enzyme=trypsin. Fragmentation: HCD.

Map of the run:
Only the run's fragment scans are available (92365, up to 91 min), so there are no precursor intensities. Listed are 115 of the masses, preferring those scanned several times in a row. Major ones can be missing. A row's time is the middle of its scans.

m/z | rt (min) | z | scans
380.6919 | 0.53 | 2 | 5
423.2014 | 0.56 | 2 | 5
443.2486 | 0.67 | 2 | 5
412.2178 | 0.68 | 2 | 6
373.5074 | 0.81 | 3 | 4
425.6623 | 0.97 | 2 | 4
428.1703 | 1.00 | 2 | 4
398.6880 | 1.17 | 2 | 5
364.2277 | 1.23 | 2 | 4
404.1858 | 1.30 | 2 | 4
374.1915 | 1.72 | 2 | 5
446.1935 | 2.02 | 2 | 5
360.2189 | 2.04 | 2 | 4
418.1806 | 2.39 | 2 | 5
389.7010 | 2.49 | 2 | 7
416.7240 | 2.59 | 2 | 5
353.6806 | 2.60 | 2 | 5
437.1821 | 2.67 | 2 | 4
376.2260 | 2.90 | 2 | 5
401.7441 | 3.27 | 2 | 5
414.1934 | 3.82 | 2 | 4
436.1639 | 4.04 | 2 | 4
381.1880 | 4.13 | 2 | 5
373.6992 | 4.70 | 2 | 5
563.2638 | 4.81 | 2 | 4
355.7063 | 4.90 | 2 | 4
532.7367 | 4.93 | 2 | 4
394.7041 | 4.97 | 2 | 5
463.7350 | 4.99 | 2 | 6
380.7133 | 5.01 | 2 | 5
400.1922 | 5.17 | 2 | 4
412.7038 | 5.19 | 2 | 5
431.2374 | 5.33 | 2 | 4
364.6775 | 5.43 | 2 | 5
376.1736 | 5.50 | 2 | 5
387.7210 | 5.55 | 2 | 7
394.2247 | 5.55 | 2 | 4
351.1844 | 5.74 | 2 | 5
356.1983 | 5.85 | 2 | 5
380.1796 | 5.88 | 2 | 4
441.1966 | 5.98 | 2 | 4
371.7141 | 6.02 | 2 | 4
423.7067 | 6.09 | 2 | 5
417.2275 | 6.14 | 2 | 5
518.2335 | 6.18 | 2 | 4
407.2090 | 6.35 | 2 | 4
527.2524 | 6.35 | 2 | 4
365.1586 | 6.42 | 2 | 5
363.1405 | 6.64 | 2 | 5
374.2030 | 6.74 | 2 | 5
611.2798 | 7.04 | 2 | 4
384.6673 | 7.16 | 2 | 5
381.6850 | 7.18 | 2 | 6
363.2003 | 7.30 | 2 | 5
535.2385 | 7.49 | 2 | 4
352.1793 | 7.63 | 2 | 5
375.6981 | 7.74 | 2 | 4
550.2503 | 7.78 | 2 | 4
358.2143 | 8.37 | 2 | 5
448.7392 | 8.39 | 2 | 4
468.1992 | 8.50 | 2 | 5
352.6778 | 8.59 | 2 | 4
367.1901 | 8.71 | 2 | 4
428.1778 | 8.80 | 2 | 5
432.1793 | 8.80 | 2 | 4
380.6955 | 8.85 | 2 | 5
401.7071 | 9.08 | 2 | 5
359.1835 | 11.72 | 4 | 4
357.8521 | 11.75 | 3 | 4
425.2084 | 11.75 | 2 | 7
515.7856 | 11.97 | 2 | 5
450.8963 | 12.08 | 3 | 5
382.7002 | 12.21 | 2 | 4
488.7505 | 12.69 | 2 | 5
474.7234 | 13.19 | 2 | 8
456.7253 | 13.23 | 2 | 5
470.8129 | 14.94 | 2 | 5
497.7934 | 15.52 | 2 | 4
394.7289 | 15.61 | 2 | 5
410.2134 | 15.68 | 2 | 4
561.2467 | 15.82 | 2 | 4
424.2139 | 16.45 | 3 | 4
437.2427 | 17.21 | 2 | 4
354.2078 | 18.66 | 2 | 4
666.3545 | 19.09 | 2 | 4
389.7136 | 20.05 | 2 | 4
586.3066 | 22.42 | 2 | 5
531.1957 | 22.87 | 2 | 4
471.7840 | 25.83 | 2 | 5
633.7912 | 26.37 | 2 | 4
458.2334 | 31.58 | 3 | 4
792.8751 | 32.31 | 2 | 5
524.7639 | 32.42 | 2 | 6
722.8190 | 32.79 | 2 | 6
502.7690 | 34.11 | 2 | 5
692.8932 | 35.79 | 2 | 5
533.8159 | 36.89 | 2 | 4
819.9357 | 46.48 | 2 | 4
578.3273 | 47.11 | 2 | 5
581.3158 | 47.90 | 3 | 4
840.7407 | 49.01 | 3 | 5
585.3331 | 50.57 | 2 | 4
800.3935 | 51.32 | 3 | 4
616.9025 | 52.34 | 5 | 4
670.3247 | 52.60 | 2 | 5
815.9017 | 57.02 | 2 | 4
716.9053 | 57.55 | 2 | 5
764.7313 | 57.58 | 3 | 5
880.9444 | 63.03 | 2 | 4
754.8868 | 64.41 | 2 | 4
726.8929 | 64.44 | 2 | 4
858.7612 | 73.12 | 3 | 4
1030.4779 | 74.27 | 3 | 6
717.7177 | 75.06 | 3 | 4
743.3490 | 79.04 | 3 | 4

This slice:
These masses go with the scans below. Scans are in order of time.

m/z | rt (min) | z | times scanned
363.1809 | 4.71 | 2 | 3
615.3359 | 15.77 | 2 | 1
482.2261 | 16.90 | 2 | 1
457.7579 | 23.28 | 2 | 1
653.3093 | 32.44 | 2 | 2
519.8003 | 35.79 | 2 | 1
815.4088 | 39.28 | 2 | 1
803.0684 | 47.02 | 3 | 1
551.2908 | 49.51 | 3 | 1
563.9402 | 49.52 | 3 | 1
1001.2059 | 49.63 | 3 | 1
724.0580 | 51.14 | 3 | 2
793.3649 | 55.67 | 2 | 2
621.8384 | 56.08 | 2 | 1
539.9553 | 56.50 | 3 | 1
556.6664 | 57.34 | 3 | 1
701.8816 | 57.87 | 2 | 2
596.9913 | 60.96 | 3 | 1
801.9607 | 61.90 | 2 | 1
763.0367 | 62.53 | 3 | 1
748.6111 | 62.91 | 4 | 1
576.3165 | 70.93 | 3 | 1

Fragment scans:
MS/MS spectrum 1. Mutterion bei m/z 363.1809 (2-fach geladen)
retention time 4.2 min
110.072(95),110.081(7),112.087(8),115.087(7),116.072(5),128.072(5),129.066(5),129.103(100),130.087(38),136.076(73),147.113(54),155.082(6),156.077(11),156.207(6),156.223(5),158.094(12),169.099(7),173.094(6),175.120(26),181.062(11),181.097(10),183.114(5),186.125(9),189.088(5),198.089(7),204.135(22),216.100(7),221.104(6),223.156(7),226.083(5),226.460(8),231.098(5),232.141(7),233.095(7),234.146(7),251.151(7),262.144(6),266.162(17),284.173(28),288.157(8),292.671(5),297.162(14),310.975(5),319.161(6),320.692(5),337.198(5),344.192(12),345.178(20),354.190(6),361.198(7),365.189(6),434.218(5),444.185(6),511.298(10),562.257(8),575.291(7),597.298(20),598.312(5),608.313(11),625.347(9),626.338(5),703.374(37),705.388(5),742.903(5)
Peptide matches: no peptide assigned

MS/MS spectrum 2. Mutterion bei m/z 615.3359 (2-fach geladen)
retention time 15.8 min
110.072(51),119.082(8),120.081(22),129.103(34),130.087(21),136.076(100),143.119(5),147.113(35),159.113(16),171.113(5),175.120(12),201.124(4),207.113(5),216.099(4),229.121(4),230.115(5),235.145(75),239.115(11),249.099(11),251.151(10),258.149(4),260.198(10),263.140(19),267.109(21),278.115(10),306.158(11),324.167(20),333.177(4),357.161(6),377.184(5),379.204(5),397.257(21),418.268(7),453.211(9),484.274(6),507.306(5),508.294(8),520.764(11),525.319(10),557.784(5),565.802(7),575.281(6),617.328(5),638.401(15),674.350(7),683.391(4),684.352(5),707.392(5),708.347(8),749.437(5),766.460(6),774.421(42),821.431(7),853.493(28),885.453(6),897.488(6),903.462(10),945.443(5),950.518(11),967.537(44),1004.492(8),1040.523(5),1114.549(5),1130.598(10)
Peptide matches: {"VYNSQLQHLK": "99%"}
Assignments: {"immonium H": 110.072, "y1-H2O": 129.103, "y1-NH3": 130.087, "immonium Y": 136.076, "y1": 147.113, "internal SQ": 216.099, "a2": 235.145, "internal HL": 251.151, "y2": 260.198, "b2": 263.140, "internal YN": 278.115, "b3": 377.184, "y3": 397.257, "y8++": 484.274, "y4-H2O": 507.306, "y4-NH3": 508.294, "y4": 525.319, "y9++": 565.802, "y5": 638.401, "y6-NH3": 749.437, "y6": 766.460, "y7": 853.493, "y8-NH3": 950.518, "y8": 967.537, "y9": 1130.598}
Looks chimeric with: SVHEPMQTGLK (2+, m/z 613.81): b3 324.167, y4 418.268, b4 453.211, y7 774.421, y8 903.462, y9 1040.523

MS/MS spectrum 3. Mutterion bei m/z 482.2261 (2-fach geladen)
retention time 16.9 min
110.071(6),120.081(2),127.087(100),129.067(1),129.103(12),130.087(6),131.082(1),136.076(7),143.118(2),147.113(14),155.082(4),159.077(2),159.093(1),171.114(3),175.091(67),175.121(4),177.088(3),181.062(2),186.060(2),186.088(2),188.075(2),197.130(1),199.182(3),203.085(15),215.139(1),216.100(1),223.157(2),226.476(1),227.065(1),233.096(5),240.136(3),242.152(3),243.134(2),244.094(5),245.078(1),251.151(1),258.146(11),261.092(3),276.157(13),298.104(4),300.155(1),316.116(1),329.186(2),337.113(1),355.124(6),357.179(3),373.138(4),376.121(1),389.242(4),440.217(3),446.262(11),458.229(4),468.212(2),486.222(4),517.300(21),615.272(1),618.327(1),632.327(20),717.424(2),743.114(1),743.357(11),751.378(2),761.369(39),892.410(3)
Peptide matches: {"AMEDAGLEK": "99%"}
Assignments: {"internal AG": 129.067, "y1-H2O": 129.103, "y1-NH3": 130.087, "internal GL-CO": 143.118, "y1": 147.113, "internal GL": 171.114, "a2": 175.091, "b2": 203.085, "internal LE-CO": 215.139, "internal ED-H2O": 227.065, "internal ME-CO": 233.096, "internal AGL": 242.152, "internal LE": 243.134, "internal DAG": 244.094, "internal ED": 245.078, "y2-H2O": 258.146, "internal ME": 261.092, "y2": 276.157, "internal EDA-H2O": 298.104, "internal GLE": 300.155, "internal EDA": 316.116, "internal DAGL": 357.179, "internal EDAG": 373.138, "internal MED": 376.121, "y3": 389.242, "y4": 446.262, "y5": 517.300, "y6": 632.327, "y7-H2O": 743.357, "y7": 761.369, "y8": 892.410}

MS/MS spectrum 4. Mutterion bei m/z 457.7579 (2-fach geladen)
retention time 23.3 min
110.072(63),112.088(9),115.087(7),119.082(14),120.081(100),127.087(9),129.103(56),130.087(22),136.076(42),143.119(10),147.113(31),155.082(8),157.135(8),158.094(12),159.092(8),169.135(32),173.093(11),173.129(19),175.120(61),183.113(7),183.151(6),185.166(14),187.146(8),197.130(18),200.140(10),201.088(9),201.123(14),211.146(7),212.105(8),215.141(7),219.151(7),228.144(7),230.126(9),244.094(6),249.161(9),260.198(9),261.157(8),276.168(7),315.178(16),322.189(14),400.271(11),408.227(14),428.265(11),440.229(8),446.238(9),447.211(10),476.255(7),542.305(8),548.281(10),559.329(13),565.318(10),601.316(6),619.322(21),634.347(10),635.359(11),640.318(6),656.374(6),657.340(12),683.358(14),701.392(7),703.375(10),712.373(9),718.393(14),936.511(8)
Peptide matches: {"VPVATWNK": "95%"}
Assignments: {"y1-H2O": 129.103, "y1-NH3": 130.087, "y1": 147.113, "immonium W": 159.092, "a2": 169.135, "b2": 197.130, "y2": 261.157, "y7++": 408.227, "y4": 548.281, "y5-H2O": 601.316, "y5": 619.322, "y6": 718.393}

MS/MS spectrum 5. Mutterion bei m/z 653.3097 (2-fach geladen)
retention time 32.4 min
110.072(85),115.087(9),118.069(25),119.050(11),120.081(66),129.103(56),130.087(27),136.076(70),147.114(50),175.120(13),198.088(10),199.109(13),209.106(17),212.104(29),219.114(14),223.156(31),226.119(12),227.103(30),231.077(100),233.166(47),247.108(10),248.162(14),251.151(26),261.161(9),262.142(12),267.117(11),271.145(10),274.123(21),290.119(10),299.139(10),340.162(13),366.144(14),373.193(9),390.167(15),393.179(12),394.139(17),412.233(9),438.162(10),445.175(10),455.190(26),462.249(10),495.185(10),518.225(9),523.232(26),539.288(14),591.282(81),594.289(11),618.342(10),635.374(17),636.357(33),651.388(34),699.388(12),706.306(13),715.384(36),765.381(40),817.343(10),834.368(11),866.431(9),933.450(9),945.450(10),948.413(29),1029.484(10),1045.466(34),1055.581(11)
Peptide matches: {"LFPNQDPTMDK": "99%"}
Assignments: {"immonium F": 120.081, "y1-H2O": 129.103, "y1-NH3": 130.087, "y1": 147.114, "a2": 233.166, "b2": 261.161, "y2": 262.142, "internal PNQ": 340.162, "y3": 393.179, "internal DPTM": 445.175, "internal PNQD": 455.190, "y9++": 523.232, "y5": 591.282, "y6": 706.306, "y7-NH3": 817.343, "y7": 834.368, "y8": 948.413, "y9": 1045.466}

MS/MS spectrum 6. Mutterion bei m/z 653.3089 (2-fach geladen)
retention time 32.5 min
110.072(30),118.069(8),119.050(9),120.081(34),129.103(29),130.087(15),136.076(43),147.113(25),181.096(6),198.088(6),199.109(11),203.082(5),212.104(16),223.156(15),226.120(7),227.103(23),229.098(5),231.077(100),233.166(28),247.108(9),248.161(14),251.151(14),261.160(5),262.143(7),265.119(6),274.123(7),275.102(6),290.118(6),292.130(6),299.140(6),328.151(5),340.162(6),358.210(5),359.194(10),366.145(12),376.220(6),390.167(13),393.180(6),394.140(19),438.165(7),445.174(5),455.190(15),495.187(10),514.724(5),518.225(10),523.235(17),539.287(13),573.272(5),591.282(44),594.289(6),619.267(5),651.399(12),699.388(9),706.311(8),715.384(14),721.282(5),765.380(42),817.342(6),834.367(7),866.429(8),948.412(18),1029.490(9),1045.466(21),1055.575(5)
The same precursor as scan 5 and at about the same time. The peaks in common include scan 5's y2, y3, y5, y6, y7, y8, y9 and y9++.
Peptide matches: {"LFPNQDPTMDK": "99%"}
Assignments: {"immonium F": 120.081, "y1-H2O": 129.103, "y1-NH3": 130.087, "y1": 147.113, "a2": 233.166, "b2": 261.160, "y2": 262.143, "internal PNQ": 340.162, "b3": 358.210, "y3": 393.180, "internal DPTM": 445.174, "internal PNQD": 455.190, "y9-NH3++": 514.724, "y9++": 523.235, "y5-H2O": 573.272, "y5": 591.282, "y6": 706.311, "y7-NH3": 817.342, "y7": 834.367, "y8": 948.412, "y9": 1045.466}

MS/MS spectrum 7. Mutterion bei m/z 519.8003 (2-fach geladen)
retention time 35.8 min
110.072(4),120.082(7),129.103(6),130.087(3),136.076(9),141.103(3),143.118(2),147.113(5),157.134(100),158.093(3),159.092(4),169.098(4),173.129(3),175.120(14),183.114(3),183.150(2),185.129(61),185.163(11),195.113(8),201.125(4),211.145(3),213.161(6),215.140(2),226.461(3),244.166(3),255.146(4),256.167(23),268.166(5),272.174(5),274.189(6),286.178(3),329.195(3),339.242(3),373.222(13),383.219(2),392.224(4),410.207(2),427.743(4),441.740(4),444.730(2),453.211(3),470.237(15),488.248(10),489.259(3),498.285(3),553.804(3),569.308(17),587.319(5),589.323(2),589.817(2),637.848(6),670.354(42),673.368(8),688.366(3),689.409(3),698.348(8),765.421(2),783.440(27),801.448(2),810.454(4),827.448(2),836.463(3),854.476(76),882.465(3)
Peptide matches: no confident match

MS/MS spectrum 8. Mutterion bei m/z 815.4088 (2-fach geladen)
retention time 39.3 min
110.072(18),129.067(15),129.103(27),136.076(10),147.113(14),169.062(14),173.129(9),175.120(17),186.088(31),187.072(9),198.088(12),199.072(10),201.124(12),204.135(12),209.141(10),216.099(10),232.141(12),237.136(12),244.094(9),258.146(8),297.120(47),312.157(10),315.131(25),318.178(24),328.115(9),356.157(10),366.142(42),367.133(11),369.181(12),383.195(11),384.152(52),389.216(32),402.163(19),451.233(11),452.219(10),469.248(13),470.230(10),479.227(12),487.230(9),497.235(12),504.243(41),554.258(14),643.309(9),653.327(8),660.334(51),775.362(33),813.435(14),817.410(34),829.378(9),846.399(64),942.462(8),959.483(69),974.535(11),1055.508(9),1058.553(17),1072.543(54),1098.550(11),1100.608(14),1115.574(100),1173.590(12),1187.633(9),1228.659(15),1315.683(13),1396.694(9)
Peptide matches: {"EGQSIGVIADGVDANGK": "99%"}
Assignments: {"y1-H2O": 129.103, "y1": 147.113, "b2-H2O": 169.062, "internal SI-CO": 173.129, "internal GQ": 186.088, "b2": 187.072, "internal QS-H2O": 198.088, "internal SI": 201.124, "y2": 204.135, "internal QS": 216.099, "internal ADG": 244.094, "internal SIG": 258.146, "b3-H2O": 297.120, "b3": 315.131, "y3": 318.178, "b4-H2O": 384.152, "y4": 389.216, "b4": 402.163, "b5-H2O": 497.235, "y5": 504.243, "b6-H2O": 554.258, "y7-NH3": 643.309, "b7-H2O": 653.327, "y7": 660.334, "y8": 775.362, "y9-NH3": 829.378, "y9": 846.399, "y10-NH3": 942.462, "y10": 959.483, "y11": 1058.553, "y12-NH3": 1098.550, "y12": 1115.574, "y13": 1228.659, "y14": 1315.683}

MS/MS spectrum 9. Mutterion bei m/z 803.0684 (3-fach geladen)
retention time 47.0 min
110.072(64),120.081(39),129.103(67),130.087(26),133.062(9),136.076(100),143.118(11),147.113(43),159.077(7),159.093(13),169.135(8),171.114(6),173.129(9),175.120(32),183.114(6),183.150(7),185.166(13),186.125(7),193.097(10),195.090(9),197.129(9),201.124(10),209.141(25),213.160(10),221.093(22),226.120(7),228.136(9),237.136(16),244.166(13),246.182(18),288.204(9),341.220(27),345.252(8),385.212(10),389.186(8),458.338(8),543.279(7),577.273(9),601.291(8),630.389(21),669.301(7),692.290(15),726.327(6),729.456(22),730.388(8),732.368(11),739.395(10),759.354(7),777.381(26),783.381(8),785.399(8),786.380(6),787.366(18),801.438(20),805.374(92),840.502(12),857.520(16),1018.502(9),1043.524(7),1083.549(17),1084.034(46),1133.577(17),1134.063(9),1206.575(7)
Peptide matches: {"YGTGSISGHFSQDNVQVGDLVVK": "99%"}
Assignments: {"immonium H": 110.072, "immonium F": 120.081, "y1-H2O": 129.103, "y1-NH3": 130.087, "immonium Y": 136.076, "y1": 147.113, "y3++": 173.129, "a2": 193.097, "b2": 221.093, "y2": 246.182, "y3": 345.252, "internal VGDL": 385.212, "y4": 458.338, "y6": 630.389, "b13++": 669.301, "b14++": 726.327, "y7": 729.456, "y8-NH3": 840.502, "y8": 857.520, "y20++": 1043.524}

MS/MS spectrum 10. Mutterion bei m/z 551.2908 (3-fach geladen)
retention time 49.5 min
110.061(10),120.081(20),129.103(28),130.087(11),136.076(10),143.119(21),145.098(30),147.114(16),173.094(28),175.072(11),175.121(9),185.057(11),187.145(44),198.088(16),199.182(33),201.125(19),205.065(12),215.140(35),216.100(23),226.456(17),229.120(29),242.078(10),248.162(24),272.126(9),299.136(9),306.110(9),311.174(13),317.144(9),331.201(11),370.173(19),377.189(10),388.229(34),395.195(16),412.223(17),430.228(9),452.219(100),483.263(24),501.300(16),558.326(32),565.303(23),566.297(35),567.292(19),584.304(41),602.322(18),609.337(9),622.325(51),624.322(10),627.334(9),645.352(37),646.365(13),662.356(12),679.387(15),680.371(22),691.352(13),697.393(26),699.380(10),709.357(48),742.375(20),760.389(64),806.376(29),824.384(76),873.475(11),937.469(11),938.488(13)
Peptide matches: {"ATNTLTLIDSGIGM[Oxidation]TK": "99%"}
Assignments: {"y1-H2O": 129.103, "y1-NH3": 130.087, "a2": 145.098, "y1": 147.114, "b2": 173.094, "internal TL-CO": 187.145, "internal TN-H2O": 198.088, "internal ID-CO": 201.125, "internal GM[Oxidation]": 205.065, "internal TL": 215.140, "internal TN": 216.100, "internal ID": 229.120, "y2": 248.162, "internal GM[Oxidation]T": 306.110, "y3-CH4SO": 331.201, "b4-H2O": 370.173, "y3-H2O": 377.189, "y3": 395.195, "internal TNTL": 430.228, "y4": 452.219, "b5-H2O": 483.263, "y6-CH4SO": 558.326, "y5": 565.303, "b6-H2O": 584.304, "b6": 602.322, "y6": 622.325, "y7-H2O": 691.352, "b7-H2O": 697.393, "y7": 709.357, "y8-CH4SO": 760.389, "y8-H2O": 806.376, "y8": 824.384, "y9-CH4SO": 873.475, "y9": 937.469}

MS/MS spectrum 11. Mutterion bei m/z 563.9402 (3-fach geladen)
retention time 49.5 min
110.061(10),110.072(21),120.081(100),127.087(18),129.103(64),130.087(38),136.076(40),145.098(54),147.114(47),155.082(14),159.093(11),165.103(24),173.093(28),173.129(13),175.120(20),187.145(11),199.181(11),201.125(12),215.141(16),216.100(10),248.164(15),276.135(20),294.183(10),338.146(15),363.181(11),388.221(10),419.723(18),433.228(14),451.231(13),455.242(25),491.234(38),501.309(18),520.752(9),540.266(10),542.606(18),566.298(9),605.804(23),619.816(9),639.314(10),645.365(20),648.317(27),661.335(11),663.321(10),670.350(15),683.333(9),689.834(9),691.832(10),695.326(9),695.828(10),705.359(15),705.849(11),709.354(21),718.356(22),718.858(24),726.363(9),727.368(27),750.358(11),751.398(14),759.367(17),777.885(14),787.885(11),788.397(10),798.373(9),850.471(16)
Peptide matches: none found

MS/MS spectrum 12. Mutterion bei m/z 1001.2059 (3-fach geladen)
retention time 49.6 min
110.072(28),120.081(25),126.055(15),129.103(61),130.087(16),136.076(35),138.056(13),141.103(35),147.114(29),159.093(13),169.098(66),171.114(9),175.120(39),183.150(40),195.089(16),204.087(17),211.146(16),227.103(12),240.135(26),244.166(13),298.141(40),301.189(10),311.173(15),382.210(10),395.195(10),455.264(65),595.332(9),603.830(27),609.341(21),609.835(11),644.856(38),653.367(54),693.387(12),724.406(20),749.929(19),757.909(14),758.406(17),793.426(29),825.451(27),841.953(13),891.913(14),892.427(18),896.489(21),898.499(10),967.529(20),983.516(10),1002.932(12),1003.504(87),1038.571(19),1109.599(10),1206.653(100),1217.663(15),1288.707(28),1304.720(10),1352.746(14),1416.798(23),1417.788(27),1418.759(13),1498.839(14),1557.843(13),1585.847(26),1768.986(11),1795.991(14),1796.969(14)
Peptide matches: {"PAEPPTLGRPAELGGAAPIPAAAATAPTPGPGK": "99%"}
Assignments: {"y1-H2O": 129.103, "y1-NH3": 130.087, "a2": 141.103, "y1": 147.114, "b2": 169.098, "internal LG": 171.114, "internal PI-CO": 183.150, "internal PI": 211.146, "internal EP": 227.103, "internal AAP": 240.135, "b3": 298.141, "y3": 301.189, "internal PAAA": 311.173, "internal PAAAA": 382.210, "b4": 395.195, "y5": 455.264, "y14++": 603.830, "y7": 653.367, "y8": 724.406, "b16++": 757.909, "b16++ M+1": 758.406, "b17++": 793.426, "y9": 825.451, "b18++": 841.953, "y10": 896.489, "b19++": 898.499, "y11": 967.529, "y12": 1038.571, "y13": 1109.599, "y14": 1206.653, "y30++": 1352.746, "y16": 1416.798, "a17": 1557.843, "b17": 1585.847, "y21-NH3": 1768.986, "b19": 1795.991}

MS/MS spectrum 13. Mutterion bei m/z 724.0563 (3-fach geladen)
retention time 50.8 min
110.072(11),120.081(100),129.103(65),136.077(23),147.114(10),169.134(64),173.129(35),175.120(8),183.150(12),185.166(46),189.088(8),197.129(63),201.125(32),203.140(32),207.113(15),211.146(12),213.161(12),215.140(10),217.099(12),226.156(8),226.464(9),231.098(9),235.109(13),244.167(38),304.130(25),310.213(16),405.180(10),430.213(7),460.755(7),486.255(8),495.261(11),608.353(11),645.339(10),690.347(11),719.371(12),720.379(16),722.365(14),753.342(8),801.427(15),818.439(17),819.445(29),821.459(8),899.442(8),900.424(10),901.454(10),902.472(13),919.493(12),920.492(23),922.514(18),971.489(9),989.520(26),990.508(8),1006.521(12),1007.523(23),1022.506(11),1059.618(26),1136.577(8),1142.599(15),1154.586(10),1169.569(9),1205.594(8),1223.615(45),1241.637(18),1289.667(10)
Peptide matches: {"VIPVITEEFGYTNVHQVPK": "99%"}
Assignments: {"immonium H": 110.072, "immonium F": 120.081, "y1-H2O": 129.103, "immonium Y": 136.077, "y1": 147.114, "a2": 185.166, "b2": 213.161, "y2-H2O": 226.156, "y2": 244.167, "b3": 310.213, "y5": 608.353, "y11++": 645.339, "y7": 821.459, "y8": 922.514, "y10": 1142.599, "y11": 1289.667}

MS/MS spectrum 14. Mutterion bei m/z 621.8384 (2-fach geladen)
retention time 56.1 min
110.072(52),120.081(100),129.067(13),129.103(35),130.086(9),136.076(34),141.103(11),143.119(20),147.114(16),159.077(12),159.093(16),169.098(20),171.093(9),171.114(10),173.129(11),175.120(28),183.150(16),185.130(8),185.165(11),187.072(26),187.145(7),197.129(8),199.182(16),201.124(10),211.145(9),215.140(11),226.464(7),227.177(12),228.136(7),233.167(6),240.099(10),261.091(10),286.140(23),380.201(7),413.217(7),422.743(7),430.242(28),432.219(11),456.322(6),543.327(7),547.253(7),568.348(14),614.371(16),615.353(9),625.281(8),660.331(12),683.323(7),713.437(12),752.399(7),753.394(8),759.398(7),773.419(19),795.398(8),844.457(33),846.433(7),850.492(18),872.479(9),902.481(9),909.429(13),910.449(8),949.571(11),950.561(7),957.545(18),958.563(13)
Peptide matches: {"DAVIALIDQER": "99%"}
Assignments: {"a2": 159.077, "y1": 175.120, "b2": 187.072, "b3": 286.140, "y3": 432.219, "y4": 547.253, "y5": 660.331, "y6": 773.419, "y7": 844.457, "y8": 957.545}

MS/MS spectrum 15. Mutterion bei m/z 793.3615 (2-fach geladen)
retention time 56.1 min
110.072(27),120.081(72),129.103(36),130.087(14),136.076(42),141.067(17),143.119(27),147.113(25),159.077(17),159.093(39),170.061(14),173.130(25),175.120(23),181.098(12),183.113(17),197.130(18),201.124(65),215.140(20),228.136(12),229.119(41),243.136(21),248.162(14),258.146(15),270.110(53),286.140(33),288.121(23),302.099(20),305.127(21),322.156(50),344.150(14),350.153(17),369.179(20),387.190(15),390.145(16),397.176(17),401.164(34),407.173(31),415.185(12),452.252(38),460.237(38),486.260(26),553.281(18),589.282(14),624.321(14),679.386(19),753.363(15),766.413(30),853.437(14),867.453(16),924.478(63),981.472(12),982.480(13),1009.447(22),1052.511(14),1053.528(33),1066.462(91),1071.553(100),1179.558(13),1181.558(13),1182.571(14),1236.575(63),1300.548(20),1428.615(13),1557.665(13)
Peptide matches: {"WYGIGGSFEEPMGR": "99%"}
Assignments: {"immonium F": 120.081, "immonium Y": 136.076, "immonium W": 159.093, "y1": 175.120, "internal GIG": 228.136, "a2": 322.156, "b2": 350.153, "b3": 407.173, "y4": 460.237, "y5": 589.282, "y9": 1009.447, "y10": 1066.462, "y11": 1179.558, "y12": 1236.575}
Looks chimeric with: VEDGIFGTSGGIGFTK (2+, m/z 792.90): y1 147.113, b2 229.119, y2 248.162, b3 344.150, y4 452.252, y7 679.386, y8 766.413, y10 924.478, y11 1071.553

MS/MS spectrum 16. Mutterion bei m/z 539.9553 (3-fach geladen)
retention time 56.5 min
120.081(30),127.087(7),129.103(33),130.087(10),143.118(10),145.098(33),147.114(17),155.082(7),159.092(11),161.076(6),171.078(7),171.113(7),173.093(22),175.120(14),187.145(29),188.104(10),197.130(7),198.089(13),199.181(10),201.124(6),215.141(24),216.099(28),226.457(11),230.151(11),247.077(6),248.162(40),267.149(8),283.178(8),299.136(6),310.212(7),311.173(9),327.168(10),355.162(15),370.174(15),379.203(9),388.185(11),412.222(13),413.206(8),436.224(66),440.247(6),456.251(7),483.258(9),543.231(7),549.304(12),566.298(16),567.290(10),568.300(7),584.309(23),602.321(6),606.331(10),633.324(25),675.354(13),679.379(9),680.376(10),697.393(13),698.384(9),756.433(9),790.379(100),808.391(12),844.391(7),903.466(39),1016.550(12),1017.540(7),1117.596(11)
Against scan 10, this peptide measures about 34.01 Da lighter. Shared peaks include scan 10's b2, b6, y1 and y2. Shifted by that mass: scan 10's y7 to 675.354, y8 to 790.379, y9 to 903.466.
Peptide matches: {"ATNTLTLIDS[Dehydrated]GIGMTK": "85%"}
Assignments: {"y1-H2O": 129.103, "y1-NH3": 130.087, "internal GI-CO": 143.118, "a2": 145.098, "y1": 147.114, "b2-H2O": 155.082, "internal GI": 171.113, "b2": 173.093, "internal TL-CO": 187.145, "internal TN-CO": 188.104, "internal TL-H2O": 197.130, "internal TN-H2O": 198.089, "internal TL": 215.141, "internal TN": 216.099, "y2-H2O": 230.151, "y2": 248.162, "internal IDS[Dehydrated]G": 355.162, "b4-H2O": 370.174, "y3": 379.203, "b4": 388.185, "y4": 436.224, "b5-H2O": 483.258, "y5": 549.304, "b6-H2O": 584.309, "b6": 602.321, "y6": 606.331, "y7": 675.354, "b7-H2O": 697.393, "y8": 790.379, "y9": 903.466, "y10": 1016.550, "y11": 1117.596}

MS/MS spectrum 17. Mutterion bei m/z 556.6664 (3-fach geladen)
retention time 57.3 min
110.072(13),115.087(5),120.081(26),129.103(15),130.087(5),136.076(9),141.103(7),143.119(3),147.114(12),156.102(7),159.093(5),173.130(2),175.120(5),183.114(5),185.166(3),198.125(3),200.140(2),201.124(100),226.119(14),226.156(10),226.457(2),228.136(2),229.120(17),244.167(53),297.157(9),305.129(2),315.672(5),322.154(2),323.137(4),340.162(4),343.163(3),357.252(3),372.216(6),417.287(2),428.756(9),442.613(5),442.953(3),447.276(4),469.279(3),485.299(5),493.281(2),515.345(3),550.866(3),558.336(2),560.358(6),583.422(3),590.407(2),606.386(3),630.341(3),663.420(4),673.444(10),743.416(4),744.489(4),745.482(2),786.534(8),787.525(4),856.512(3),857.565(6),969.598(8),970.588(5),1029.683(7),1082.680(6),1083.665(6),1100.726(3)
Peptide matches: {"DINPQAPVHILLIPK": "99%"}
Assignments: {"immonium H": 110.072, "y1-H2O": 129.103, "y1-NH3": 130.087, "y1": 147.114, "internal PQ-CO": 198.125, "internal IN-CO": 200.140, "a2": 201.124, "internal PQ": 226.119, "y2-H2O": 226.156, "internal IN": 228.136, "b2": 229.120, "y2": 244.167, "internal PQA": 297.157, "internal NPQ": 340.162, "b3": 343.163, "y3": 357.252, "y7++": 417.287, "internal PVHI": 447.276, "internal PQAPV": 493.281, "y9++": 515.345, "y10++": 550.866, "internal PVHIL": 560.358, "y5": 583.422, "y11-NH3++": 606.386, "internal PQAPVH": 630.341, "y12++": 663.420, "internal PVHILL": 673.444, "y9": 1029.683, "y10": 1100.726}

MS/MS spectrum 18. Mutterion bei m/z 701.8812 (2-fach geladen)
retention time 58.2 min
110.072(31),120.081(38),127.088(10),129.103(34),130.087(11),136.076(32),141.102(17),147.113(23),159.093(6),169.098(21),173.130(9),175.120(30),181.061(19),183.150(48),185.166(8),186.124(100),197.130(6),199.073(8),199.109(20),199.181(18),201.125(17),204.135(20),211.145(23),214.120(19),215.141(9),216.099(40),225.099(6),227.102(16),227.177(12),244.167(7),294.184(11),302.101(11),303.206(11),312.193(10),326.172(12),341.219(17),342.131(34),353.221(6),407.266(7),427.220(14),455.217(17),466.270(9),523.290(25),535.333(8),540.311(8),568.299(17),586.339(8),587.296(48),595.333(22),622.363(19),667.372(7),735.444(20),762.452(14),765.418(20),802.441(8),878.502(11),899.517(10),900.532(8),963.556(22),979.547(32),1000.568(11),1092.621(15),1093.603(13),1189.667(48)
Peptide matches: {"NVPEDILVGYVGK": "99%"}
Assignments: {"y1-H2O": 129.103, "y1-NH3": 130.087, "immonium Y": 136.076, "y1": 147.113, "a2": 186.124, "y2": 204.135, "b2": 214.120, "y3": 303.206, "internal VPE": 326.172, "internal PED": 342.131, "internal PEDI": 455.217, "y4": 466.270, "y5": 523.290, "internal PEDIL": 568.299, "y11++": 595.333, "y6": 622.363, "internal PEDILV": 667.372, "y7": 735.444, "y9": 963.556, "y10": 1092.621, "y11": 1189.667}

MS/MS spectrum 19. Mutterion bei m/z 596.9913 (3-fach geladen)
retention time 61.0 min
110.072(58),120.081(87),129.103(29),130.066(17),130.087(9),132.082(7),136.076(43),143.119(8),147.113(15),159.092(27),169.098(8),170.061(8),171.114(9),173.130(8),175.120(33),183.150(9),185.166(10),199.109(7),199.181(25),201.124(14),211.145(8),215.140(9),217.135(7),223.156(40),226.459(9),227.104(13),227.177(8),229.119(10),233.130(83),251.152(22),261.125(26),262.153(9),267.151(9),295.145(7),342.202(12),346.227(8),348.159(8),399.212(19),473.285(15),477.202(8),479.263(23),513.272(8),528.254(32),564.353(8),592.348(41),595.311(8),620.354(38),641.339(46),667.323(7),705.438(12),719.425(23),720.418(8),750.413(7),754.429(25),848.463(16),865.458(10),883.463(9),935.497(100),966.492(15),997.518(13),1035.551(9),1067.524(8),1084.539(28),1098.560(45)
Peptide matches: {"HILDLISNELLEHSR": "99%"}
Assignments: {"immonium H": 110.072, "y1": 175.120, "a2": 223.156, "b2": 251.152, "y2": 262.153, "internal ILD": 342.202, "b3-H2O": 346.227, "y3": 399.212, "b4": 479.263, "y4": 528.254, "a5": 564.353, "b5": 592.348, "y5": 641.339, "b6": 705.438, "y6": 754.429, "y7-H2O": 865.458, "y7": 883.463, "y8": 997.518, "b9": 1035.551, "y9-NH3": 1067.524, "y9": 1084.539}

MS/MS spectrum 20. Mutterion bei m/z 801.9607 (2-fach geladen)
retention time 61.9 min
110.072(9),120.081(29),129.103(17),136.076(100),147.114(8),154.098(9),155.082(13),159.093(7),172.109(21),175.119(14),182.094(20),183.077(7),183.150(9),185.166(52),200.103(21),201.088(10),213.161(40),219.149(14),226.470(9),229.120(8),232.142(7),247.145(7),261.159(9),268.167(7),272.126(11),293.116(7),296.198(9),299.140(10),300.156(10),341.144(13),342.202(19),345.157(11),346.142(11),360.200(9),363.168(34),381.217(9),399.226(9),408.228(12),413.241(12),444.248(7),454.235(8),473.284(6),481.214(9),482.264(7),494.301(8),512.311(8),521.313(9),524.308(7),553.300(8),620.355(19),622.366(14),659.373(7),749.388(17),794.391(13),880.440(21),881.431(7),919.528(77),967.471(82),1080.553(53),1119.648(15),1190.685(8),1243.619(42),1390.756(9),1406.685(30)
Peptide matches: {"LVEAASIPTVTLFNK": "99%"}
Assignments: {"immonium F": 120.081, "y1-H2O": 129.103, "y1": 147.114, "a2": 185.166, "b2": 213.161, "y2": 261.159, "internal EAA": 272.126, "internal VEA": 300.156, "b3": 342.202, "internal SIPT": 399.226, "y3": 408.228, "b4": 413.241, "internal PTVTL": 512.311, "y4": 521.313, "b6-H2O": 553.300, "y5": 622.366, "y8": 919.528, "y10": 1119.648, "y11": 1190.685, "y13": 1390.756}

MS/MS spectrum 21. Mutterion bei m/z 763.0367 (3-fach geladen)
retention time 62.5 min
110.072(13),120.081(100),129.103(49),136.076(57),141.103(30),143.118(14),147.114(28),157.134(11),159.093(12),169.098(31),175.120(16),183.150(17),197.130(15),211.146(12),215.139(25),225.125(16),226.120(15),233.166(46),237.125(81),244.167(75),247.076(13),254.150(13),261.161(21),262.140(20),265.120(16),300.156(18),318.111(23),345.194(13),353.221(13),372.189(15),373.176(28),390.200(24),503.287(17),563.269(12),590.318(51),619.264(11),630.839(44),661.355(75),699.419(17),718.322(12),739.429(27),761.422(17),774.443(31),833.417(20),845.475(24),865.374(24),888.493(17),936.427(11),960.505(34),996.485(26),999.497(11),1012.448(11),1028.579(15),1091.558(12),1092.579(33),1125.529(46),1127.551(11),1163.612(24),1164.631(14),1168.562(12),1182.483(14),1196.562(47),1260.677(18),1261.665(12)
Peptide matches: {"LFADRETYEAMDALASIQDK": "99%"}
Assignments: {"immonium F": 120.081, "y1-H2O": 129.103, "immonium Y": 136.076, "y1": 147.114, "a2": 233.166, "internal TY-CO": 237.125, "internal MD": 247.076, "b2": 261.161, "y2": 262.140, "internal TY": 265.120, "internal DAL": 300.156, "internal AMD": 318.111, "y3-H2O": 372.189, "y3-NH3": 373.176, "y3": 390.200, "y4": 503.287, "b9++": 563.269, "y5": 590.318, "y6": 661.355, "y7": 774.443, "b7": 833.417, "y8": 845.475, "y9": 960.505, "b8": 996.485, "y10": 1091.558, "b9": 1125.529, "a10": 1168.562, "b10": 1196.562}

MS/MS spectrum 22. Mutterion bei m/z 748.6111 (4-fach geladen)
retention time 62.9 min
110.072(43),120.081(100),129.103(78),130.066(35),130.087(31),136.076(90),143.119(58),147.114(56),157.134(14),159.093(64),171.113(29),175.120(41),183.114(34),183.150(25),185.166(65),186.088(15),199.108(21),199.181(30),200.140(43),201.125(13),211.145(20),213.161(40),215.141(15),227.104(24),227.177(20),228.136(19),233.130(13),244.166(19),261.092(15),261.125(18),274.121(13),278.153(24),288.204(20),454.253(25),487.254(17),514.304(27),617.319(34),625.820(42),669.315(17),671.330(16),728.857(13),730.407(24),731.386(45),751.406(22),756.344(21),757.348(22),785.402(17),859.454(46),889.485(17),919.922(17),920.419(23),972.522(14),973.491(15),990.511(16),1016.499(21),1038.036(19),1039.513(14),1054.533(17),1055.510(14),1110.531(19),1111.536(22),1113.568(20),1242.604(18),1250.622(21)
Peptide matches: {"QVMEQDWSWNRPALDYLELYHAAR": "90%"}
Assignments: {"immonium H": 110.072, "immonium Y": 136.076, "immonium W": 159.093, "y1": 175.120, "a2": 200.140, "b2": 228.136, "y4": 454.253, "y5": 617.319, "y10++": 625.820, "y6": 730.407, "y7": 859.454, "b15-H2O++": 919.922, "b15-NH3++": 920.419, "y8": 972.522, "y17++": 1038.036, "y10": 1250.622}

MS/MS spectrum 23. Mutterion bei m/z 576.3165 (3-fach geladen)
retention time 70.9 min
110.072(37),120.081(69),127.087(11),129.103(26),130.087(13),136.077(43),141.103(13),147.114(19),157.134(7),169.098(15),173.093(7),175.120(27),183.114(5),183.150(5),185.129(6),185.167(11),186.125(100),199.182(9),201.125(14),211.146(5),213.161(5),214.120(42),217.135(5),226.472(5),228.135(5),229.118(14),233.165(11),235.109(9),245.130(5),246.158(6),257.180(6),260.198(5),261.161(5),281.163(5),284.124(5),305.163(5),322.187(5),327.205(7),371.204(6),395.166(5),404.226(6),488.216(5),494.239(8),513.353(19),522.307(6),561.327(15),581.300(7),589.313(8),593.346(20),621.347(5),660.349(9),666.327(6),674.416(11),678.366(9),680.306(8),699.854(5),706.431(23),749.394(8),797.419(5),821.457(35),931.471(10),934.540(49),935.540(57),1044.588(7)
Peptide matches: {"EAGHVIALDFIDSVIK": "90%"}
Assignments: {"immonium H": 110.072, "immonium F": 120.081, "y1-H2O": 129.103, "y1-NH3": 130.087, "y1": 147.114, "a2": 173.093, "y2": 260.198, "y5++": 281.163, "b4": 395.166, "b5": 494.239, "y5": 561.327, "b6-H2O": 589.313, "b7-H2O": 660.349, "y6": 674.416, "b7": 678.366}

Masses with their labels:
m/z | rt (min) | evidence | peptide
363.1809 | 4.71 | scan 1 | unassigned
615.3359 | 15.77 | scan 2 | VYNSQLQHLK
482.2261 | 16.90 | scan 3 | AMEDAGLEK
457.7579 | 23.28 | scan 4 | VPVATWNK
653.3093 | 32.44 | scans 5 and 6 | LFPNQDPTMDK
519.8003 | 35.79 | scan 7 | unassigned
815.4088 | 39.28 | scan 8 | EGQSIGVIADGVDANGK
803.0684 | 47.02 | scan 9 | YGTGSISGHFSQDNVQVGDLVVK
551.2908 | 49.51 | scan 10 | ATNTLTLIDSGIGM[Oxidation]TK
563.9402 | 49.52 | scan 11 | unassigned
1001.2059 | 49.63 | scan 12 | PAEPPTLGRPAELGGAAPIPAAAATAPTPGPGK
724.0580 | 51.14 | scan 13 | VIPVITEEFGYTNVHQVPK
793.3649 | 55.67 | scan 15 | WYGIGGSFEEPMGR
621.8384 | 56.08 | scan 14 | DAVIALIDQER
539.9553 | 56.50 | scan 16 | ATNTLTLIDS[Dehydrated]GIGMTK
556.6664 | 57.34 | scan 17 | DINPQAPVHILLIPK
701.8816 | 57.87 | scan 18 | NVPEDILVGYVGK
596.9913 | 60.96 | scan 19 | HILDLISNELLEHSR
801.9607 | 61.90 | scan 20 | LVEAASIPTVTLFNK
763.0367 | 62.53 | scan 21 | LFADRETYEAMDALASIQDK
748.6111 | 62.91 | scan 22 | QVMEQDWSWNRPALDYLELYHAAR
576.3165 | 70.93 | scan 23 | EAGHVIALDFIDSVIK